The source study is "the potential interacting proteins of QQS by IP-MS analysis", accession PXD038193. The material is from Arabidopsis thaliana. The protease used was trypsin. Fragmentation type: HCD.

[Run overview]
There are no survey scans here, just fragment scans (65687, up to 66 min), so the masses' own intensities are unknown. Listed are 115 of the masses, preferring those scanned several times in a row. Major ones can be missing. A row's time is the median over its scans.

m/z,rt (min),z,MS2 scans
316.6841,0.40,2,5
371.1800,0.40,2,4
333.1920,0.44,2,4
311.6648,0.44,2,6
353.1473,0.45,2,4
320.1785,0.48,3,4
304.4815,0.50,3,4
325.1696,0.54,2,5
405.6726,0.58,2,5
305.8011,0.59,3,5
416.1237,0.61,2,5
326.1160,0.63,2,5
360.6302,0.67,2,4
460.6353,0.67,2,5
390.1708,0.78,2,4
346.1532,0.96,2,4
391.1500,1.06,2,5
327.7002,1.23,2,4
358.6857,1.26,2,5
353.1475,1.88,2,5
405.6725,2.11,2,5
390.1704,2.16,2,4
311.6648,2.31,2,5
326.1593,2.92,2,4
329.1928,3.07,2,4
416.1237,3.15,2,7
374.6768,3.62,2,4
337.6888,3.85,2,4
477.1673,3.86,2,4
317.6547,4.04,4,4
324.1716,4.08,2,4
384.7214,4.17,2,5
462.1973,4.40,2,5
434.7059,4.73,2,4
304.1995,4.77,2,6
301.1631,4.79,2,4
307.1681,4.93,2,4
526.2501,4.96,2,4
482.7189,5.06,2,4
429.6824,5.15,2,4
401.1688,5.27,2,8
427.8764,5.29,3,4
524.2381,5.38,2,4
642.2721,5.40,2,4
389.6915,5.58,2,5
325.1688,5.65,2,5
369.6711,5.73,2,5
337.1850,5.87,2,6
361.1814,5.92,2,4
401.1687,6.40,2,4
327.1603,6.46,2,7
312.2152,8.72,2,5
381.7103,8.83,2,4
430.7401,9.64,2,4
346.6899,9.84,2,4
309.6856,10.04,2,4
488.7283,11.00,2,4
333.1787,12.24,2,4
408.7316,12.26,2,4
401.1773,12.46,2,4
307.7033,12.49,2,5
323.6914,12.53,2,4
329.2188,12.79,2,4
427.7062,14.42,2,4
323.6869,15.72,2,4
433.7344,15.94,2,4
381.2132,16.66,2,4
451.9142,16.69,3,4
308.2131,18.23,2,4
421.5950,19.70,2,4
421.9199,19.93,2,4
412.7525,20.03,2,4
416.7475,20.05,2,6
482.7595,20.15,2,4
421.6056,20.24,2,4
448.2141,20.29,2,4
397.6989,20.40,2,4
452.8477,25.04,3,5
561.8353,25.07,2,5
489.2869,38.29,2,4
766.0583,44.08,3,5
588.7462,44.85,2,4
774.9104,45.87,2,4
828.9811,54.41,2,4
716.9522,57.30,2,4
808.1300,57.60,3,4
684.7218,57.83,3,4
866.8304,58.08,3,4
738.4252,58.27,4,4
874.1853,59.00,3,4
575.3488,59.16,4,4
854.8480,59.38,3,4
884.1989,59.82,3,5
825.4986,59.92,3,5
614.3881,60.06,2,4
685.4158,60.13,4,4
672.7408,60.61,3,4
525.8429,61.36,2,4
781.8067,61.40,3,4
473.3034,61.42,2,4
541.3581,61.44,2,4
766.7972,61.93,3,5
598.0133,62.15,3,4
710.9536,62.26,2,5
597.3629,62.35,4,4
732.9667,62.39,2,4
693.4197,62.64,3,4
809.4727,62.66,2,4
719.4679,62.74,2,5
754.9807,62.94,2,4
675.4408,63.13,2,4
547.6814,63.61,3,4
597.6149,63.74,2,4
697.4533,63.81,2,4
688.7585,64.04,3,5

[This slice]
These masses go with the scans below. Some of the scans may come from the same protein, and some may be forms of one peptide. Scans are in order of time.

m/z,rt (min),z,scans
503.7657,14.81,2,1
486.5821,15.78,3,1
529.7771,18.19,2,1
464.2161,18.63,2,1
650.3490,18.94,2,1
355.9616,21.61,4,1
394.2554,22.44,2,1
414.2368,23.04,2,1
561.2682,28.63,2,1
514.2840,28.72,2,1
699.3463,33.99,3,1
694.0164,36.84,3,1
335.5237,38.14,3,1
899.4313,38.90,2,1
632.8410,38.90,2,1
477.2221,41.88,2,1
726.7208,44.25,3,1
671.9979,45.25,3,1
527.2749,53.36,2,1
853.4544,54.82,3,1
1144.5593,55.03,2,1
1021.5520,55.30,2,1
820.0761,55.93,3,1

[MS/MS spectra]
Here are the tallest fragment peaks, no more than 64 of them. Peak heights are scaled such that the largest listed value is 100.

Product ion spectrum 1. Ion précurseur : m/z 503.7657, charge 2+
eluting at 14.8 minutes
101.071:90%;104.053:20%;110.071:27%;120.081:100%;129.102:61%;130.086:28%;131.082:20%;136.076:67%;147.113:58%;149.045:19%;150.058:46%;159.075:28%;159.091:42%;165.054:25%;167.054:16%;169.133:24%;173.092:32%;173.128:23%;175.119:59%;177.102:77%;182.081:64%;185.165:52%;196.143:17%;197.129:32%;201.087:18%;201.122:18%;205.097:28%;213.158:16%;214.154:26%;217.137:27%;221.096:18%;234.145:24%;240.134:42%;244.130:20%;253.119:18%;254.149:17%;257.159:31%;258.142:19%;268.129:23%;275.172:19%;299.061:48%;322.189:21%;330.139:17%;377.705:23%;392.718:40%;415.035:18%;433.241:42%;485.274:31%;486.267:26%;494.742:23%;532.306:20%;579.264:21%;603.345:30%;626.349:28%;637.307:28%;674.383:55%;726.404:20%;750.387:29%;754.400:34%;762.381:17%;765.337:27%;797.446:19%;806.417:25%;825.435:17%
Assignment: GFQAAVSAGAK 0.90
Source protein: Hydroxymethylglutaryl-CoA lyase, mitochondrial (HMGCL, O81027)
What each peak is:
120.081,F immonium
101.071,Q immonium
177.102,a2
129.102,y1-H2O
147.113,y1
674.383,y8
433.241,y5
392.718,y9-H2O²⁺
257.159,y3-H2O
603.345,y7
205.097,b2
130.086,y1-NH3
532.306,y6
258.142,y3-NH3
275.172,y3
201.122,y2-NH3

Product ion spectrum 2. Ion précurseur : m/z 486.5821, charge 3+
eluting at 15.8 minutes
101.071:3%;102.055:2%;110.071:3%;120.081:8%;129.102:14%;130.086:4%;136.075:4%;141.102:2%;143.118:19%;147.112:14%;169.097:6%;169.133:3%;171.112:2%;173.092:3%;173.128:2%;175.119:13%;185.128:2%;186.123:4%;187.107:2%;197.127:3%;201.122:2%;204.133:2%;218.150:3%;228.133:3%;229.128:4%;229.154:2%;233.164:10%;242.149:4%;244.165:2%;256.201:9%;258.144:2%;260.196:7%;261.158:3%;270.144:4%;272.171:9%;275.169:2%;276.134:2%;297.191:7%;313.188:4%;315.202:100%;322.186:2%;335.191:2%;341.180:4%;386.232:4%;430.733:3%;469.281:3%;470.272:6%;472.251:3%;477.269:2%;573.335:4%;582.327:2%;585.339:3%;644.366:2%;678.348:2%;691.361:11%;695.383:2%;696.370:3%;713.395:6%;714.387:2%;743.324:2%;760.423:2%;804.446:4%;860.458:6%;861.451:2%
Assignment: QREEAEAAGEVLR 0.90
Source protein: Bifunctional aspartokinase/homoserine dehydrogenase 1, chloroplastic (AKHSDH1, Q9SA18)
What each peak is:
175.119,y1
573.335,y5
101.071,a1
743.324,b6
102.055,E immonium
644.366,y6

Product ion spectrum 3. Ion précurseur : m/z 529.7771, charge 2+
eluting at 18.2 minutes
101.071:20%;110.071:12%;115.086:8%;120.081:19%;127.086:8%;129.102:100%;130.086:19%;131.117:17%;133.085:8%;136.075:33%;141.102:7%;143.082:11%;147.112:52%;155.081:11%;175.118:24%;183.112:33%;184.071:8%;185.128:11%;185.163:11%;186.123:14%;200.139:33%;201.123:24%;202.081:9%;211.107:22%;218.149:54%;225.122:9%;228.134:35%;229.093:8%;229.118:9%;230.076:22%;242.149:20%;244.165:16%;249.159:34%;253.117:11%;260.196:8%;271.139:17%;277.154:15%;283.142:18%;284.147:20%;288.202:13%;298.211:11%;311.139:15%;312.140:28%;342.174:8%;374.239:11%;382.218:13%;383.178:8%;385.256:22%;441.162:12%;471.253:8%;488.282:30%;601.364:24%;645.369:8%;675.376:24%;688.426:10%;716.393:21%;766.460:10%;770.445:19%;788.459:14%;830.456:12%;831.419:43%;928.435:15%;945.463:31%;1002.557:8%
Assignment: LNDDINNLK 0.99
Source protein: Bifunctional aspartokinase/homoserine dehydrogenase 1, chloroplastic (AKHSDH1, Q9SA18)
What each peak is:
129.102,y1-H2O
147.112,y1
831.419,y7
228.134,b2
200.139,a2
945.463,y8
488.282,y4
601.364,y5
211.107,b2-NH3
716.393,y6
130.086,y1-NH3
928.435,y8-NH3
441.162,b4-NH3
374.239,y3
471.253,y4-NH3
260.196,y2
342.174,int. INN

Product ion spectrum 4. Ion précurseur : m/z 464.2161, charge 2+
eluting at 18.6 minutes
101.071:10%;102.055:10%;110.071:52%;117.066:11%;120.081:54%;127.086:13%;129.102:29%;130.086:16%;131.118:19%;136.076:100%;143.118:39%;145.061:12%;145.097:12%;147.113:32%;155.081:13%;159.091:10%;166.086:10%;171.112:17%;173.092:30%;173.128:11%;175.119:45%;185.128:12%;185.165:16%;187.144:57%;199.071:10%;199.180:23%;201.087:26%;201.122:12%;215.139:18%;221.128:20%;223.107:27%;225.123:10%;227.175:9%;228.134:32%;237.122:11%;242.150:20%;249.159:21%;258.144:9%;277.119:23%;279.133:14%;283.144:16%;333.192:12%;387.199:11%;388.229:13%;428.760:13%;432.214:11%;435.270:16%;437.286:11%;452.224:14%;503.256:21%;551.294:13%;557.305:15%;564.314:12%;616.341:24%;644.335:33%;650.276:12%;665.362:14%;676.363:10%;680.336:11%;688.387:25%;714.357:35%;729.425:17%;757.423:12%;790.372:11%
Assignment: M(ox)DTEFLR 0.90
Source protein: NADH--cytochrome b5 reductase 1 (CBR1, Q9ZNT1)
What each peak is:
120.081,F immonium
175.119,y1
435.270,y3
665.362,y5
564.314,y4
432.214,precursor-CH4SO²⁺
102.055,E immonium
199.071,b2-CH4SO

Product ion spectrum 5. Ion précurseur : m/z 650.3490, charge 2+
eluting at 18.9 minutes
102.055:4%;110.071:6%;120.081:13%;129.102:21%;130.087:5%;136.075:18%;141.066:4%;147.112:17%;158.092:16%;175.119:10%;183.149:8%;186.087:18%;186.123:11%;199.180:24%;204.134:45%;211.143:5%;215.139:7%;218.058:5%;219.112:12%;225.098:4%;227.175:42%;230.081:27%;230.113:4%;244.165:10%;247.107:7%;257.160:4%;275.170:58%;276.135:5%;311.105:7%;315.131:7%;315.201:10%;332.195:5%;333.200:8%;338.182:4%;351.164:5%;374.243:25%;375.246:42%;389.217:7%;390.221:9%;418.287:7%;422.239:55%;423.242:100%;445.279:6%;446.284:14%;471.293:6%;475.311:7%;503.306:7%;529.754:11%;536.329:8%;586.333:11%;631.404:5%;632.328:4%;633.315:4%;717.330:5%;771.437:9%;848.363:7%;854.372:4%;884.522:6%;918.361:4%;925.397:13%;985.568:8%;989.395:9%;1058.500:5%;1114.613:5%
Assignment: NAETLNSVGVAPK 0.90
Source protein: hypothetical protein (AT9943_LOCUS4474, A0A7G2E5Y2)
What each peak is:
129.102,y1-H2O
186.087,b2
147.112,y1
158.092,a2
244.165,y2
315.201,y3
771.437,y8
985.568,y10
315.131,b3
884.522,y9
471.293,y5
1114.613,y11
130.087,y1-NH3
102.055,E immonium

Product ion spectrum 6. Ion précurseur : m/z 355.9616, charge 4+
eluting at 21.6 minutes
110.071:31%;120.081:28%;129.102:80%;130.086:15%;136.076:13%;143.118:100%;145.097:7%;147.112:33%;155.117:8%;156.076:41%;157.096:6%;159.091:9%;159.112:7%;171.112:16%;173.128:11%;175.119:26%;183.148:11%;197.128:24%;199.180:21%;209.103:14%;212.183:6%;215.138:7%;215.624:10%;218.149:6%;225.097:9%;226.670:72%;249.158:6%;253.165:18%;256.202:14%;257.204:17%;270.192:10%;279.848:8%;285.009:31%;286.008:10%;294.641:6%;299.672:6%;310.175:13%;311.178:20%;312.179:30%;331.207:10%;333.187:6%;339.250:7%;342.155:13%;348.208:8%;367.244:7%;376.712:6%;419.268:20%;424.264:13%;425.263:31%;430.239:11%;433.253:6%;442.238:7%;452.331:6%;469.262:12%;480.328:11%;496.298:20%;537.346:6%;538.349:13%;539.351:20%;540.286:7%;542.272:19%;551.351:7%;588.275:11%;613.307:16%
Assignment: ELLKPSASVALHR 0.90
Source protein: 26S proteasome regulatory subunit 6B homolog (RPT3, Q9SEI4)
What each peak is:
110.071,H immonium
425.263,y3
312.179,y2
175.119,y1
496.298,y4
469.262,y9²⁺
215.138,a2
333.187,y6-NH3²⁺

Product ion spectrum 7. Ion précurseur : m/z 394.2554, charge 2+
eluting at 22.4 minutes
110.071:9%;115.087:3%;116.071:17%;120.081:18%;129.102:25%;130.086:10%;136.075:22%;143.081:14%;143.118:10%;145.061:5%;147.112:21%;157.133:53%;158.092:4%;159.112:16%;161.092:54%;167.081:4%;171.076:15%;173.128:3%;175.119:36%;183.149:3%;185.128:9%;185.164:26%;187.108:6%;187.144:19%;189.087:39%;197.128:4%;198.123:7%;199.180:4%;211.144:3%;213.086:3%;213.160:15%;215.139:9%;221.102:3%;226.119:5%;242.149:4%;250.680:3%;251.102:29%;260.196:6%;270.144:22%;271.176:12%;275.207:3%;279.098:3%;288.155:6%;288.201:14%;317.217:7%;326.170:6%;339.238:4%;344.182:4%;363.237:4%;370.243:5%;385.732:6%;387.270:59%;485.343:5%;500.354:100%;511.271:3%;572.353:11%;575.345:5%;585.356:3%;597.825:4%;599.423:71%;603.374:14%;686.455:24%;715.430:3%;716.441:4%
Assignment: TSVIVLR 0.99
Source protein: Protein RETICULATA-RELATED 3, chloroplastic (RER3, Q9C9Z2)
What each peak is:
500.354,y4
599.423,y5
387.270,y3
161.092,a2
189.087,b2
175.119,y1
185.164,int. VI-CO
686.455,y6
270.144,b3-H2O
159.112,int. SV-CO
171.076,b2-H2O
213.160,int. VI
288.201,y2
271.176,y2-NH3
187.108,int. SV
288.155,b3
370.243,y3-NH3
158.092,y1-NH3
250.680,y4²⁺

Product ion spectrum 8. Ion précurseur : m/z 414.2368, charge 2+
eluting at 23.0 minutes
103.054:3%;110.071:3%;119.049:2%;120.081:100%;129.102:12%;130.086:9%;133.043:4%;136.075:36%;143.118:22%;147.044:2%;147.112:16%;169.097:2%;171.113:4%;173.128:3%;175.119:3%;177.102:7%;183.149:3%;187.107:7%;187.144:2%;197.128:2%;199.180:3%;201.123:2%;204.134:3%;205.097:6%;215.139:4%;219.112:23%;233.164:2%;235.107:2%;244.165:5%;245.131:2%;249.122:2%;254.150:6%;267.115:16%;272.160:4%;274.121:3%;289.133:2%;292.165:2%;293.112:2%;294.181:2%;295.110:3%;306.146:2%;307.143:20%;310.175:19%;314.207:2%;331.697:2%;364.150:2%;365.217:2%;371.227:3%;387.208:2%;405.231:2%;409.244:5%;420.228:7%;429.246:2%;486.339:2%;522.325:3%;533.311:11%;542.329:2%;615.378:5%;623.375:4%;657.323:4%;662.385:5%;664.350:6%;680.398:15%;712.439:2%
Assignment: FGTLVYK 0.99
Source protein: Protein RETICULATA-RELATED 3, chloroplastic (RER3, Q9C9Z2) (or a close relative)
What each peak is:
120.081,F immonium
136.075,Y immonium
310.175,y2
147.112,y1
680.398,y6
129.102,y1-H2O
130.086,y1-NH3
177.102,a2
205.097,b2
254.150,int. GTL-H2O
409.244,y3
662.385,y6-H2O
272.160,int. GTL
623.375,y5
215.139,int. TL
522.325,y4
371.227,int. GTLV
187.144,int. TL-CO
197.128,int. TL-H2O
331.697,y6-H2O²⁺
314.207,int. TLV
292.165,y2-H2O
405.231,precursor-H2O²⁺
306.146,b3

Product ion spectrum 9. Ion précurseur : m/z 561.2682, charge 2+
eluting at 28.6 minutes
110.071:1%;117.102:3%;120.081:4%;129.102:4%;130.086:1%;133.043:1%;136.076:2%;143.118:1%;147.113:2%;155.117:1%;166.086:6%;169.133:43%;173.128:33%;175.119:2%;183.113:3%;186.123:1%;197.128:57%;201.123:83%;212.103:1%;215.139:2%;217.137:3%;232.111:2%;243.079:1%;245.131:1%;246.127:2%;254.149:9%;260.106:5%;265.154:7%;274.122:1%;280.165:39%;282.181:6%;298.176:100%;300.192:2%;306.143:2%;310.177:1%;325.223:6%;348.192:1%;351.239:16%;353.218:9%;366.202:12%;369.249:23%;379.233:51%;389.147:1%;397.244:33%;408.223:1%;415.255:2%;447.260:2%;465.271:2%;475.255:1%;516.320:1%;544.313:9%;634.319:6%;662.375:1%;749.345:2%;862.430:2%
Assignment: VC(cam)LDPENFK 0.90
Source protein: NADH--cytochrome b5 reductase 1 (CBR1, Q9ZNT1)
What each peak is:
634.319,y5
260.106,b2
120.081,F immonium
129.102,y1-H2O
232.111,a2
147.113,y1
862.430,y7
749.345,y6
133.043,C(cam) immonium
130.086,y1-NH3
408.223,y3

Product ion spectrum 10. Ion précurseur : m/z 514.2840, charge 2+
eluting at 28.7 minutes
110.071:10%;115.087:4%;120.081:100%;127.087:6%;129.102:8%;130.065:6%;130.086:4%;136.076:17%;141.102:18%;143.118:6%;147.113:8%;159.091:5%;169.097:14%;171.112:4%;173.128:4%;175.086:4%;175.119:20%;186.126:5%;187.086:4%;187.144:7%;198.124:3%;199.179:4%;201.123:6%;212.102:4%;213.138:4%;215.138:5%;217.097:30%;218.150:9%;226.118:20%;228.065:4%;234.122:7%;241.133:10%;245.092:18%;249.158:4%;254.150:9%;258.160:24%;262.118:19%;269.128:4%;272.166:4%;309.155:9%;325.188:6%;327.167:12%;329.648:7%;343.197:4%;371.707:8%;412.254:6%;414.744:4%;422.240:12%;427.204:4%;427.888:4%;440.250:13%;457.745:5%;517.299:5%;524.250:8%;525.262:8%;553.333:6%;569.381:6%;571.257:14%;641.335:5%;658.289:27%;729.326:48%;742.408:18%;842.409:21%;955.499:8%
Assignment: WVPQLADAK 0.90
Source protein: Hydroxymethylglutaryl-CoA lyase, mitochondrial (HMGCL, O81027)
What each peak is:
258.160,a2
742.408,y7
218.150,y2
371.707,y7²⁺
129.102,y1-H2O
147.113,y1
201.123,y2-NH3
517.299,y5
159.091,W immonium
130.086,y1-NH3
Likely interfering peptide: FNPAGTLIASGSHDR/3 at m/z 514.93, with y1 175.119, b2 262.118, y3 427.204, y5 571.257, y6 658.289, y7 729.326, y8 842.409, y9 955.499

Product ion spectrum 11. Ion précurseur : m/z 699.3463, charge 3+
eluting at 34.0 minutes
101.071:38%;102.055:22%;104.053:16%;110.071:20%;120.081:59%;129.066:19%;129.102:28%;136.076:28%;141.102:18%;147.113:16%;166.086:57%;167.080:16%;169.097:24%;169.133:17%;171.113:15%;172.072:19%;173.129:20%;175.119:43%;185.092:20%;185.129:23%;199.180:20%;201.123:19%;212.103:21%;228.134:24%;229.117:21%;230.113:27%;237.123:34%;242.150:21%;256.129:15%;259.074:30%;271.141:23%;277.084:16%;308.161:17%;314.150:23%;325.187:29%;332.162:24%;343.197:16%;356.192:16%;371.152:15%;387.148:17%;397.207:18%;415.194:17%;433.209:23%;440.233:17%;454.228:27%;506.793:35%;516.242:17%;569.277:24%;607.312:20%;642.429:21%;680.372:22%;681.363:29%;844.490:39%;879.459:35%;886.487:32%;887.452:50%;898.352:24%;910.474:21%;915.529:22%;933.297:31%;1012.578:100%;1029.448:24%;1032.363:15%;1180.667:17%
Assignment: EM(ox)IQTHC(cam)PAPASDIQILR 0.90
Source protein: NADH--cytochrome b5 reductase 1 (CBR1, Q9ZNT1)
What each peak is:
1012.578,y9
175.119,y1
844.490,y7
101.071,Q immonium
506.793,y9²⁺
259.074,b2-H2O
325.187,int. IQT-H2O
454.228,b4-CH4SO
898.352,b7-H2O
102.055,a1
915.529,y8
910.474,y16²⁺
642.429,y5
110.071,H immonium
1180.667,y11
277.084,b2
343.197,int. IQT
104.053,M immonium
256.129,int. PAS

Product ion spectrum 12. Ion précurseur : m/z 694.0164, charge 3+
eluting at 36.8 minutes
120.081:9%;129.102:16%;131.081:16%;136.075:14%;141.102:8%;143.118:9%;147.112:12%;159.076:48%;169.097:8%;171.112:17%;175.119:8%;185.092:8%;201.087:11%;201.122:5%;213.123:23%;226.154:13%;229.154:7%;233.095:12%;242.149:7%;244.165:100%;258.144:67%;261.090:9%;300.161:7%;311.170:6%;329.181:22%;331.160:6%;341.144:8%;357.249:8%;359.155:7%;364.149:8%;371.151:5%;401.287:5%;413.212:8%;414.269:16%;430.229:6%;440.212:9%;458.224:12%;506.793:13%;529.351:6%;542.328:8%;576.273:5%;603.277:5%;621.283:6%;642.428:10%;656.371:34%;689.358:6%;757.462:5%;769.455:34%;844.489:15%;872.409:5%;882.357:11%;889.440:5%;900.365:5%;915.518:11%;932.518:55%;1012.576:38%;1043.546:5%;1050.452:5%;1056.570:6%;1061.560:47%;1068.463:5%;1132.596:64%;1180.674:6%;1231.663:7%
Compared with scan 11, this peptide measures about 15.99 Da lighter. Recurring here: scan 11's y1, y5, y7, y8, y9, y9²⁺ and y11. Moved by the same mass: that scan's b2 to 261.090.
Assignment: EMIQTHC(cam)PAPASDIQILR 0.99
Source protein: NADH--cytochrome b5 reductase 1 (CBR1, Q9ZNT1)
What each peak is:
1012.576,y9
844.489,y7
506.793,y9²⁺
233.095,a2
882.357,b7-H2O
915.518,y8
642.428,y5
261.090,b2
175.119,y1
529.351,y4
1180.674,y11
1068.463,b9
603.277,b5
1050.452,b9-H2O
757.462,y6
900.365,b7
401.287,y3

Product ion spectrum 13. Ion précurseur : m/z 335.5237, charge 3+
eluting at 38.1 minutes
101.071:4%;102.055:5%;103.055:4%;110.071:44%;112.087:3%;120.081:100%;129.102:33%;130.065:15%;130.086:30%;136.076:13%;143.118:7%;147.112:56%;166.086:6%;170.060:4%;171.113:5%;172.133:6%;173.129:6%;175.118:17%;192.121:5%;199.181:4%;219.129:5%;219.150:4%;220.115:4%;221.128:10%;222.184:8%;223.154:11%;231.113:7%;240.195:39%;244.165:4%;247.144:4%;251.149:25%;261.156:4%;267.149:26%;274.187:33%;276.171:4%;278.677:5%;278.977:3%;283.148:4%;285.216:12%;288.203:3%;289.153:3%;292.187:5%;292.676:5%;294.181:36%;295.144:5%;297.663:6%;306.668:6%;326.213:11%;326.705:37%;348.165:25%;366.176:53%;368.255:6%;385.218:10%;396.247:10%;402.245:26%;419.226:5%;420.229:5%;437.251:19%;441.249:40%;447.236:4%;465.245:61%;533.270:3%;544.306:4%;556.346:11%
Assignment: HLDVVFFK 0.99
Source protein: Thioredoxin H3 (TRX3, Q42403)
What each peak is:
120.081,F immonium
465.245,b4
147.112,y1
366.176,b3
110.071,H immonium
441.249,y3
294.181,y2
129.102,y1-H2O
130.086,y1-NH3
267.149,int. FF-CO
348.165,b3-H2O
251.149,b2
437.251,a4
223.154,a2
221.128,y3²⁺
295.144,int. FF
276.171,y2-H2O
247.144,int. VF
447.236,b4-H2O
219.150,int. VF-CO

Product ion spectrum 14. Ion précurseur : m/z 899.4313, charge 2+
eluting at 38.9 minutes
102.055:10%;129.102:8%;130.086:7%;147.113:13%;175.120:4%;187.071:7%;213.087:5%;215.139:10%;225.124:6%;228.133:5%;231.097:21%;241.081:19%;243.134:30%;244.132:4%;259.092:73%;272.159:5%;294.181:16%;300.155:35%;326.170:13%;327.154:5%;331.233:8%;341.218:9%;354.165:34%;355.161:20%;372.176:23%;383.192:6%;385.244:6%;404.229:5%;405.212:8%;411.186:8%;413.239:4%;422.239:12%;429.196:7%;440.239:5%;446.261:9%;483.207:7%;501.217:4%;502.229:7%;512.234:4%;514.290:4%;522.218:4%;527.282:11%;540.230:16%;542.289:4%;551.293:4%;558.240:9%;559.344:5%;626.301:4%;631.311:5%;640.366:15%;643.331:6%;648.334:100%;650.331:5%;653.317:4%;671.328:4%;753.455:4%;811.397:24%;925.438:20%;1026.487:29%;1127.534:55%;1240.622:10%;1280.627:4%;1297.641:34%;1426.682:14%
Assignment: EELEGLTTNYPEQFK 0.99
Source protein: NADH--cytochrome b5 reductase 1 (CBR1, Q9ZNT1)
What each peak is:
648.334,y5
259.092,b2
1127.534,y9
300.155,int. LEG
1297.641,y11
354.165,b3-H2O
243.134,int. EL
1026.487,y8
811.397,y6
372.176,b3
231.097,a2
355.161,int. PEQ
925.438,y7
241.081,b2-H2O
294.181,y2
540.230,b5-H2O
1426.682,y12
147.113,y1
422.239,y3
215.139,int. LT
1240.622,y10
102.055,a1
558.240,b5
129.102,y1-H2O
405.212,y3-NH3
187.071,int. EG
502.229,int. PEQF
483.207,b4-H2O
130.086,y1-NH3
429.196,int. ELEG
643.331,a6
225.124,int. EL-H2O
631.311,y5-NH3
404.229,y3-H2O
272.159,int. GLT
671.328,b6
501.217,b4
413.239,int. LEGL
653.317,b6-H2O

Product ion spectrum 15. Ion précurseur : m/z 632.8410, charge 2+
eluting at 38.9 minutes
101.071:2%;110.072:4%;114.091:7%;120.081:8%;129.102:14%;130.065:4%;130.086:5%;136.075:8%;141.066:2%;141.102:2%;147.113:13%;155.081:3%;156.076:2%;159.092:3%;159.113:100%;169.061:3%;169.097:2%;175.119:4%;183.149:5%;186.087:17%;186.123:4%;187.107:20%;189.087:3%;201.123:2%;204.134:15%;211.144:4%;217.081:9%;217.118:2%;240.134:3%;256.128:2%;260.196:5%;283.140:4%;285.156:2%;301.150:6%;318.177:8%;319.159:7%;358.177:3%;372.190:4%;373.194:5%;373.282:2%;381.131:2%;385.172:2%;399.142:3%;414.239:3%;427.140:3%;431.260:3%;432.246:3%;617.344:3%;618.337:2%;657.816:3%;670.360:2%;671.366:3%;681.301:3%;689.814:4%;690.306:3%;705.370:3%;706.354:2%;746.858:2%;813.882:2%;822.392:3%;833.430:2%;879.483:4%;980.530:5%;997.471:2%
Assignment: ANVTYDDILLK 0.99
Source protein: NADH--cytochrome b5 reductase 1 (CBR1, Q9ZNT1)
What each peak is:
186.087,b2
129.102,y1-H2O
147.113,y1
136.075,Y immonium
980.530,y8
130.086,y1-NH3
260.196,y2
879.483,y7
169.061,b2-NH3
285.156,b3
373.282,y3

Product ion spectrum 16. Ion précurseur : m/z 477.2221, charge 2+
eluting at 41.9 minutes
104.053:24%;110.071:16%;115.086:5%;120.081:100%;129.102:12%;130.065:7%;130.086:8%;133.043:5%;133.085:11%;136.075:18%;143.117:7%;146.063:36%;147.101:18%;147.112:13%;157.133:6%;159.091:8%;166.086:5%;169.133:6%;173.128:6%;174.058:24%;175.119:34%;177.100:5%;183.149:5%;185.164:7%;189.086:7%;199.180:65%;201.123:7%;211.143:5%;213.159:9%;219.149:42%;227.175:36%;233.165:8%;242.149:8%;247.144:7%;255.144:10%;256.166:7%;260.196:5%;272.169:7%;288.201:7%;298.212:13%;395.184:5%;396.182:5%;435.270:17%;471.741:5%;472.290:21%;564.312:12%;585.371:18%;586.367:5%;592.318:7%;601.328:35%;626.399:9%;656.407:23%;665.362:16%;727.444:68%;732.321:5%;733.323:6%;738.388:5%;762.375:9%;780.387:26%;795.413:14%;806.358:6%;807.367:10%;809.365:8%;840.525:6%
Relative to scan 4, this peptide measures about 26.01 Da heavier. The peaks in common include that scan's y1, y3, y4 and y5.
Assignment: (ac)-MDTEFLR 0.99
Source protein: NADH--cytochrome b5 reductase 1 (CBR1, Q9ZNT1)
What each peak is:
120.081,F immonium
146.063,a1
175.119,y1
780.387,y6
174.058,b1
104.053,M immonium
435.270,y3
665.362,y5
564.312,y4
762.375,y6-H2O
288.201,y2

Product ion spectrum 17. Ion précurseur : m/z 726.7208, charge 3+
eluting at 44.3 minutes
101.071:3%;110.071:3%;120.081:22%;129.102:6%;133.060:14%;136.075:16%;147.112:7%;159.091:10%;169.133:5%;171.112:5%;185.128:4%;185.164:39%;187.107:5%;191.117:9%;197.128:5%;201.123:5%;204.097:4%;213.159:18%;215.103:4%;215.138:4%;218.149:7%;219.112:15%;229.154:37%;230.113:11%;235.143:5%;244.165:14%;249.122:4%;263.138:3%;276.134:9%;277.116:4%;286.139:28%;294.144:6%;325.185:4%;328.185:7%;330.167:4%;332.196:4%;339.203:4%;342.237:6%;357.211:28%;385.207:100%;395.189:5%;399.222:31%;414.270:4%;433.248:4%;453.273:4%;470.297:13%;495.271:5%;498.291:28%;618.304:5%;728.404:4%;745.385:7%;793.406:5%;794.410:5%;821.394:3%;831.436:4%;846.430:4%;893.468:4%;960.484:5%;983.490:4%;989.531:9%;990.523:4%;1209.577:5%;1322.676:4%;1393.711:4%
Assignment: VLGSVTDLALDNSVENGHLPK 0.90
Source protein: Bifunctional aspartokinase/homoserine dehydrogenase 1, chloroplastic (AKHSDH1, Q9SA18)
What each peak is:
185.164,a2
357.211,b4
213.159,b2
244.165,y2
147.112,y1
745.385,y14-NH3²⁺
129.102,y1-H2O
794.410,y7
1209.577,y11
1322.676,y12
1393.711,y13
983.490,y19²⁺
330.167,int. TDL
893.468,y8
339.203,b4-H2O
110.071,H immonium

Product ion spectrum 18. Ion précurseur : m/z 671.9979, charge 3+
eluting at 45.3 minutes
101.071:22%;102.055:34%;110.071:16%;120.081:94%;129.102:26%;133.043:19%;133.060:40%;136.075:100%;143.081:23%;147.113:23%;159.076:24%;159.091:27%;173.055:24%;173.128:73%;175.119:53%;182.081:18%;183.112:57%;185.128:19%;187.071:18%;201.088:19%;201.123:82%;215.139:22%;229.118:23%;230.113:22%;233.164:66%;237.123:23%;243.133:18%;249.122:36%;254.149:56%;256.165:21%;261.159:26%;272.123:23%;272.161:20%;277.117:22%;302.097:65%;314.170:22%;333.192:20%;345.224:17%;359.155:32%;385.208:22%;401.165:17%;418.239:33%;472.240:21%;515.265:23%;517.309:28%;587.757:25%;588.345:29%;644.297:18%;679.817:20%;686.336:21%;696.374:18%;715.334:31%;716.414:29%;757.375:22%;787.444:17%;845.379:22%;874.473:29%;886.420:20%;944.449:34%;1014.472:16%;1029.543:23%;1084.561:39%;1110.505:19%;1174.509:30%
Assignment: ISAAEIAAIC(cam)QEAGM(ox)HAVR 0.99
Source protein: 26S proteasome regulatory subunit 6B homolog (RPT3, Q9SEI4)
What each peak is:
201.123,b2
173.128,a2
183.112,b2-H2O
254.149,b3-H2O
175.119,y1
102.055,E immonium
359.155,int. SAAE
715.334,y13²⁺
1174.509,y10
587.757,y10²⁺
272.123,int. AAE
757.375,y7
101.071,Q immonium
230.113,int. SAA
314.170,int. AEI
385.208,int. AAEI
256.165,int. IAA
686.336,y6
472.240,b5
272.161,b3
679.817,y12²⁺
886.420,y8
1110.505,y10-CH4SO
133.043,C(cam) immonium
644.297,y11²⁺
345.224,y3
1014.472,y9
110.071,H immonium

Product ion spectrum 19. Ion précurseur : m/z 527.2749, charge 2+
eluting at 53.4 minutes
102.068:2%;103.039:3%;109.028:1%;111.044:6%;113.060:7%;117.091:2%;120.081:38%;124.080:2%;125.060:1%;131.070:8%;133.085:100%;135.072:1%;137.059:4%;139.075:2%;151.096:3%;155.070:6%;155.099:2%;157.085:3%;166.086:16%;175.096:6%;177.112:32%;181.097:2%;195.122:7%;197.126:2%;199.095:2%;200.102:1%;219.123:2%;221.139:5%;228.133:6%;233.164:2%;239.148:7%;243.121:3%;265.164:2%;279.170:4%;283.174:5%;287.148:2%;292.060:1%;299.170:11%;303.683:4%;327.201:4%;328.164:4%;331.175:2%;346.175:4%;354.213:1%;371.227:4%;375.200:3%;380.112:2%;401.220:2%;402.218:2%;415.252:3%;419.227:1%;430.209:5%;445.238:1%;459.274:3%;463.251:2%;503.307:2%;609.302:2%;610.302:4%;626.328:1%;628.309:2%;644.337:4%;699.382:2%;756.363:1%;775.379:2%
Assignment: VQAMPTFIF 0.99
Source protein: Thioredoxin H3 (TRX3, Q42403)
What each peak is:
120.081,F immonium
166.086,y1
299.170,b3
228.133,b2
430.209,b4
610.302,b6-H2O
279.170,y2
346.175,int. PTF
328.164,int. PTF-H2O
775.379,b7
402.218,a4
628.309,b6

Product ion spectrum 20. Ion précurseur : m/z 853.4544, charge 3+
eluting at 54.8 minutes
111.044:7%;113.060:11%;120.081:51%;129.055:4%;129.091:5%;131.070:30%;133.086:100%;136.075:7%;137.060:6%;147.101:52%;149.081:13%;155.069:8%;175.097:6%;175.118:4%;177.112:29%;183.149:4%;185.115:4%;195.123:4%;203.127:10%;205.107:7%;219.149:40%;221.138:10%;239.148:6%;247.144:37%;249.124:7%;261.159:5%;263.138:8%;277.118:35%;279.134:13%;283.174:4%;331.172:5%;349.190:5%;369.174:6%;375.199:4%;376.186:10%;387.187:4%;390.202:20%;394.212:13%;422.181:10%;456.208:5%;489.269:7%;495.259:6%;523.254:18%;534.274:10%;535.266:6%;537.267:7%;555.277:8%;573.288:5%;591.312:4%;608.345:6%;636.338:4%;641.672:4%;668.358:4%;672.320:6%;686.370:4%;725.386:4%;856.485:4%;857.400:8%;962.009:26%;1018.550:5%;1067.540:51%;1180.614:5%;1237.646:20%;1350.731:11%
Assignment: FVFELPTSTSVLGLPIGQHISC(cam)R 0.99
Source protein: NADH--cytochrome b5 reductase 1 (CBR1, Q9ZNT1)
What each peak is:
1067.540,y9
120.081,F immonium
219.149,a2
247.144,b2
962.009,y18²⁺
390.202,int. FEL
1237.646,y11
523.254,b4
394.212,b3
1350.731,y12
376.186,int. VFE
422.181,y3
534.274,y9²⁺
857.400,y7
489.269,int. VFEL
535.266,y4
495.259,a4
608.345,a5
672.320,y5
1018.550,y19²⁺
1180.614,y10
573.288,int. PTSTSV
636.338,b5
175.118,y1
387.187,int. PTST

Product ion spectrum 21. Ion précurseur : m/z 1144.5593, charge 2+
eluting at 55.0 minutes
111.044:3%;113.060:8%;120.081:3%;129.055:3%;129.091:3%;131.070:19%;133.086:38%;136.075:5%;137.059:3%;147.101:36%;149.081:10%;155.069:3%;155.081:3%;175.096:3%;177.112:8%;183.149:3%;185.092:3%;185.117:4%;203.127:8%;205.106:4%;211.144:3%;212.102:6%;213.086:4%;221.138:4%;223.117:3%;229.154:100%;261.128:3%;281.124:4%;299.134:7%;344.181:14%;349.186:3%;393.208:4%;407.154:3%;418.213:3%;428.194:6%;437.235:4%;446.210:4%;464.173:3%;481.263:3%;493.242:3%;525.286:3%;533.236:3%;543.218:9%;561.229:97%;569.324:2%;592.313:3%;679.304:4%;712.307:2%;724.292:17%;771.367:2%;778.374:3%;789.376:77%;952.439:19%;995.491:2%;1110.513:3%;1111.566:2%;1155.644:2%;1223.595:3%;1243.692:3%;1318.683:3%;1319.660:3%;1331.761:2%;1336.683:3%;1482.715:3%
Assignment: VAGNGPLGEAEDLLYPGGSFDPL 0.90
Source protein: Chlorophyll a-b binding protein 2, chloroplastic (LHCB1.1, P0CJ48) (or a close relative)
What each peak is:
229.154,y2
561.229,int. PGGSFD
789.376,y8
952.439,y9
344.181,y3
299.134,int. PGGS
212.102,int. PGG
136.075,Y immonium
778.374,b9-NH3
1223.595,b13
1319.660,b14-NH3
1336.683,b14
592.313,b7-NH3
1482.715,b15-NH3
211.144,y2-H2O
407.154,int. GSFD
1110.513,b12
1318.683,b14-H2O
120.081,F immonium
995.491,b11
771.367,y8-H2O

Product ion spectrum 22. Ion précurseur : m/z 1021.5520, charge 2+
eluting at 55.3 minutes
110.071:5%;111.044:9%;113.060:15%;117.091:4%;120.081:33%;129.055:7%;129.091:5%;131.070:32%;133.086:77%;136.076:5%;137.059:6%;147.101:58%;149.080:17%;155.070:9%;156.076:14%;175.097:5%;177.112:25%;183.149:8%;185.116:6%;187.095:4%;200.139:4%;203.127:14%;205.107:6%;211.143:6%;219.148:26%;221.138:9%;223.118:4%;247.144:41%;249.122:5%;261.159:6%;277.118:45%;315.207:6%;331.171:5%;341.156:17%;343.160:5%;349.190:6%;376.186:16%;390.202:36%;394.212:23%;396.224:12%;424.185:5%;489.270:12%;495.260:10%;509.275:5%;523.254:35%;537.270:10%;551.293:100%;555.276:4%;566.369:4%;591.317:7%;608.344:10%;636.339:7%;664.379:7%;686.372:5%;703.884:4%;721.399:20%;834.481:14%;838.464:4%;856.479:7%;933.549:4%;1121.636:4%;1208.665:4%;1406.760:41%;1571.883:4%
Against scan 20, this peptide measures about 516.25 Da lighter. Recurring here: scan 20's b2, b3, b4 and b5. Shifted by that mass, divided by the ion's charge: that scan's y7 to 341.156 (y3 here), y9 to 551.293 (y5 here), y11 to 721.399 (y7 here), y12 to 834.481 (y8 here), y18²⁺ to 703.884 (y14²⁺ here).
Assignment: FVFELPTSTSVLGLPIGQH 0.99
Source protein: NADH--cytochrome b5 reductase 1 (CBR1, Q9ZNT1)
What each peak is:
551.293,y5
277.118,int. FE
247.144,b2
1406.760,y14
390.202,int. FEL
523.254,b4
120.081,F immonium
219.148,a2
394.212,b3
721.399,y7
341.156,y3
376.186,int. VFE
156.076,y1
834.481,y8
396.224,int. PIGQ
489.270,int. VFEL
495.260,a4
608.344,a5
183.149,int. LP-CO
664.379,y6
636.339,b5
211.143,int. LP
249.122,int. FE-CO
110.071,H immonium
703.884,y14²⁺
1208.665,y12
1121.636,y11
933.549,y9

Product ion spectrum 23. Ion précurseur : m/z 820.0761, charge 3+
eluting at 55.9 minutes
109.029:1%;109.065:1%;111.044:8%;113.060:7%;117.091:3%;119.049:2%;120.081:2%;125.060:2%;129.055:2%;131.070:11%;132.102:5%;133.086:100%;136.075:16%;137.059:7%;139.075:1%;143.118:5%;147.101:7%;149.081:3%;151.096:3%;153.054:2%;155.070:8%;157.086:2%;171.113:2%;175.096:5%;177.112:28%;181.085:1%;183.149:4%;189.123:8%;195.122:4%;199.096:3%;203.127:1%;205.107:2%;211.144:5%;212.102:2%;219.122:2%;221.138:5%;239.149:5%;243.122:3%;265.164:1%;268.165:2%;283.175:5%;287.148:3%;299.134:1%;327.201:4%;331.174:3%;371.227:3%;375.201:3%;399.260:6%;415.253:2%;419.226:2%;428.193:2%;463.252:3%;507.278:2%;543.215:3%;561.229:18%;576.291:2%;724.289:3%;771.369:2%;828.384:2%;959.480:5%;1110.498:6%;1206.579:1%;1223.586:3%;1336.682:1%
Relative to scan 21, the neutral mass is about 170.10 Da heavier. Recurring here: scan 21's b12, b13 and b14. Shifted by that mass: scan 21's y2 to 399.260 (y4 here), y8 to 959.480 (y10 here).
Assignment: VAGNGPLGEAEDLLYPGGSFDPLGL 0.90
Source protein: Chlorophyll a-b binding protein 2, chloroplastic (LHCB1.1, P0CJ48) (or a close relative)
What each peak is:
136.075,Y immonium
189.123,y2
399.260,y4
1110.498,b12
143.118,a2
132.102,y1
959.480,y10
1223.586,b13
171.113,b2
120.081,F immonium
1336.682,b14

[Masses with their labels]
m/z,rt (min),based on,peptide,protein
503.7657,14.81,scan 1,GFQAAVSAGAK,HMGCL
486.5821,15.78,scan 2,QREEAEAAGEVLR,AKHSDH1
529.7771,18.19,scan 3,LNDDINNLK,AKHSDH1
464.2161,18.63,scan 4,M(ox)DTEFLR,CBR1
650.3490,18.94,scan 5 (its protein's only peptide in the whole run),NAETLNSVGVAPK,hypothetical protein (A0A7G2E5Y2) (rests on one peptide)
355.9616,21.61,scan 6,ELLKPSASVALHR,RPT3
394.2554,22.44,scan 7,TSVIVLR,RER3
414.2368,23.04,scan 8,FGTLVYK,RER3 (or a close relative)
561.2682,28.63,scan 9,VC(cam)LDPENFK,CBR1
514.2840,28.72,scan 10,WVPQLADAK,HMGCL
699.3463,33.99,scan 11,EM(ox)IQTHC(cam)PAPASDIQILR,CBR1
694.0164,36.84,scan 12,EMIQTHC(cam)PAPASDIQILR,CBR1
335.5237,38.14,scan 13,HLDVVFFK,TRX3
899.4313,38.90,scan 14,EELEGLTTNYPEQFK,CBR1
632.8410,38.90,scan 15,ANVTYDDILLK,CBR1
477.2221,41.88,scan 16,(ac)-MDTEFLR,CBR1
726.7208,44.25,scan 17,VLGSVTDLALDNSVENGHLPK,AKHSDH1
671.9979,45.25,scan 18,ISAAEIAAIC(cam)QEAGM(ox)HAVR,RPT3
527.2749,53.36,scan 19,VQAMPTFIF,TRX3
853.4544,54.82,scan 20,FVFELPTSTSVLGLPIGQHISC(cam)R,CBR1
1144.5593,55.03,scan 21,VAGNGPLGEAEDLLYPGGSFDPL,LHCB1.1 (or a close relative)
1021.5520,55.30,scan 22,FVFELPTSTSVLGLPIGQH,CBR1
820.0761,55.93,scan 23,VAGNGPLGEAEDLLYPGGSFDPLGL,LHCB1.1 (or a close relative)

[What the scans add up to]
- Scans 1 and 10: 2 peptides of Hydroxymethylglutaryl-CoA lyase, mitochondrial (HMGCL, O81027). These scans cover residues 216-224 and 247-257 of its 468 residues.
- Scans 2, 3 and 17: 3 peptides of Bifunctional aspartokinase/homoserine dehydrogenase 1, chloroplastic (AKHSDH1, Q9SA18). These scans cover residues 60-80, 174-182 and 821-833 of its 911 residues.
- Scans 4, 9, 11, 12, 14, 15, 16, 20 and 22: 7 peptides of NADH--cytochrome b5 reductase 1 (CBR1, Q9ZNT1). These scans cover residues 1-7, 40-48, 65-87, 190-215 and 237-254 of its 281 residues.
- Scans 6 and 18: 2 peptides of 26S proteasome regulatory subunit 6B homolog (RPT3, Q9SEI4). These scans cover residues 112-124 and 360-378 of its 408 residues.
- Scans 7 and 8: 2 peptides of Protein RETICULATA-RELATED 3, chloroplastic (RER3, Q9C9Z2). These scans cover residues 207-213 and 295-301 of its 337 residues. 1 of the peptides could also come from a close relative.
- Scans 13 and 19: 2 peptides of Thioredoxin H3 (TRX3, Q42403). These scans cover residues 56-63 and 78-86 of its 118 residues.
- Scans 21 and 23: 2 peptides of Chlorophyll a-b binding protein 2, chloroplastic (LHCB1.1, P0CJ48). These scans cover residues 177-201 of its 267 residues. Each could also come from a close relative.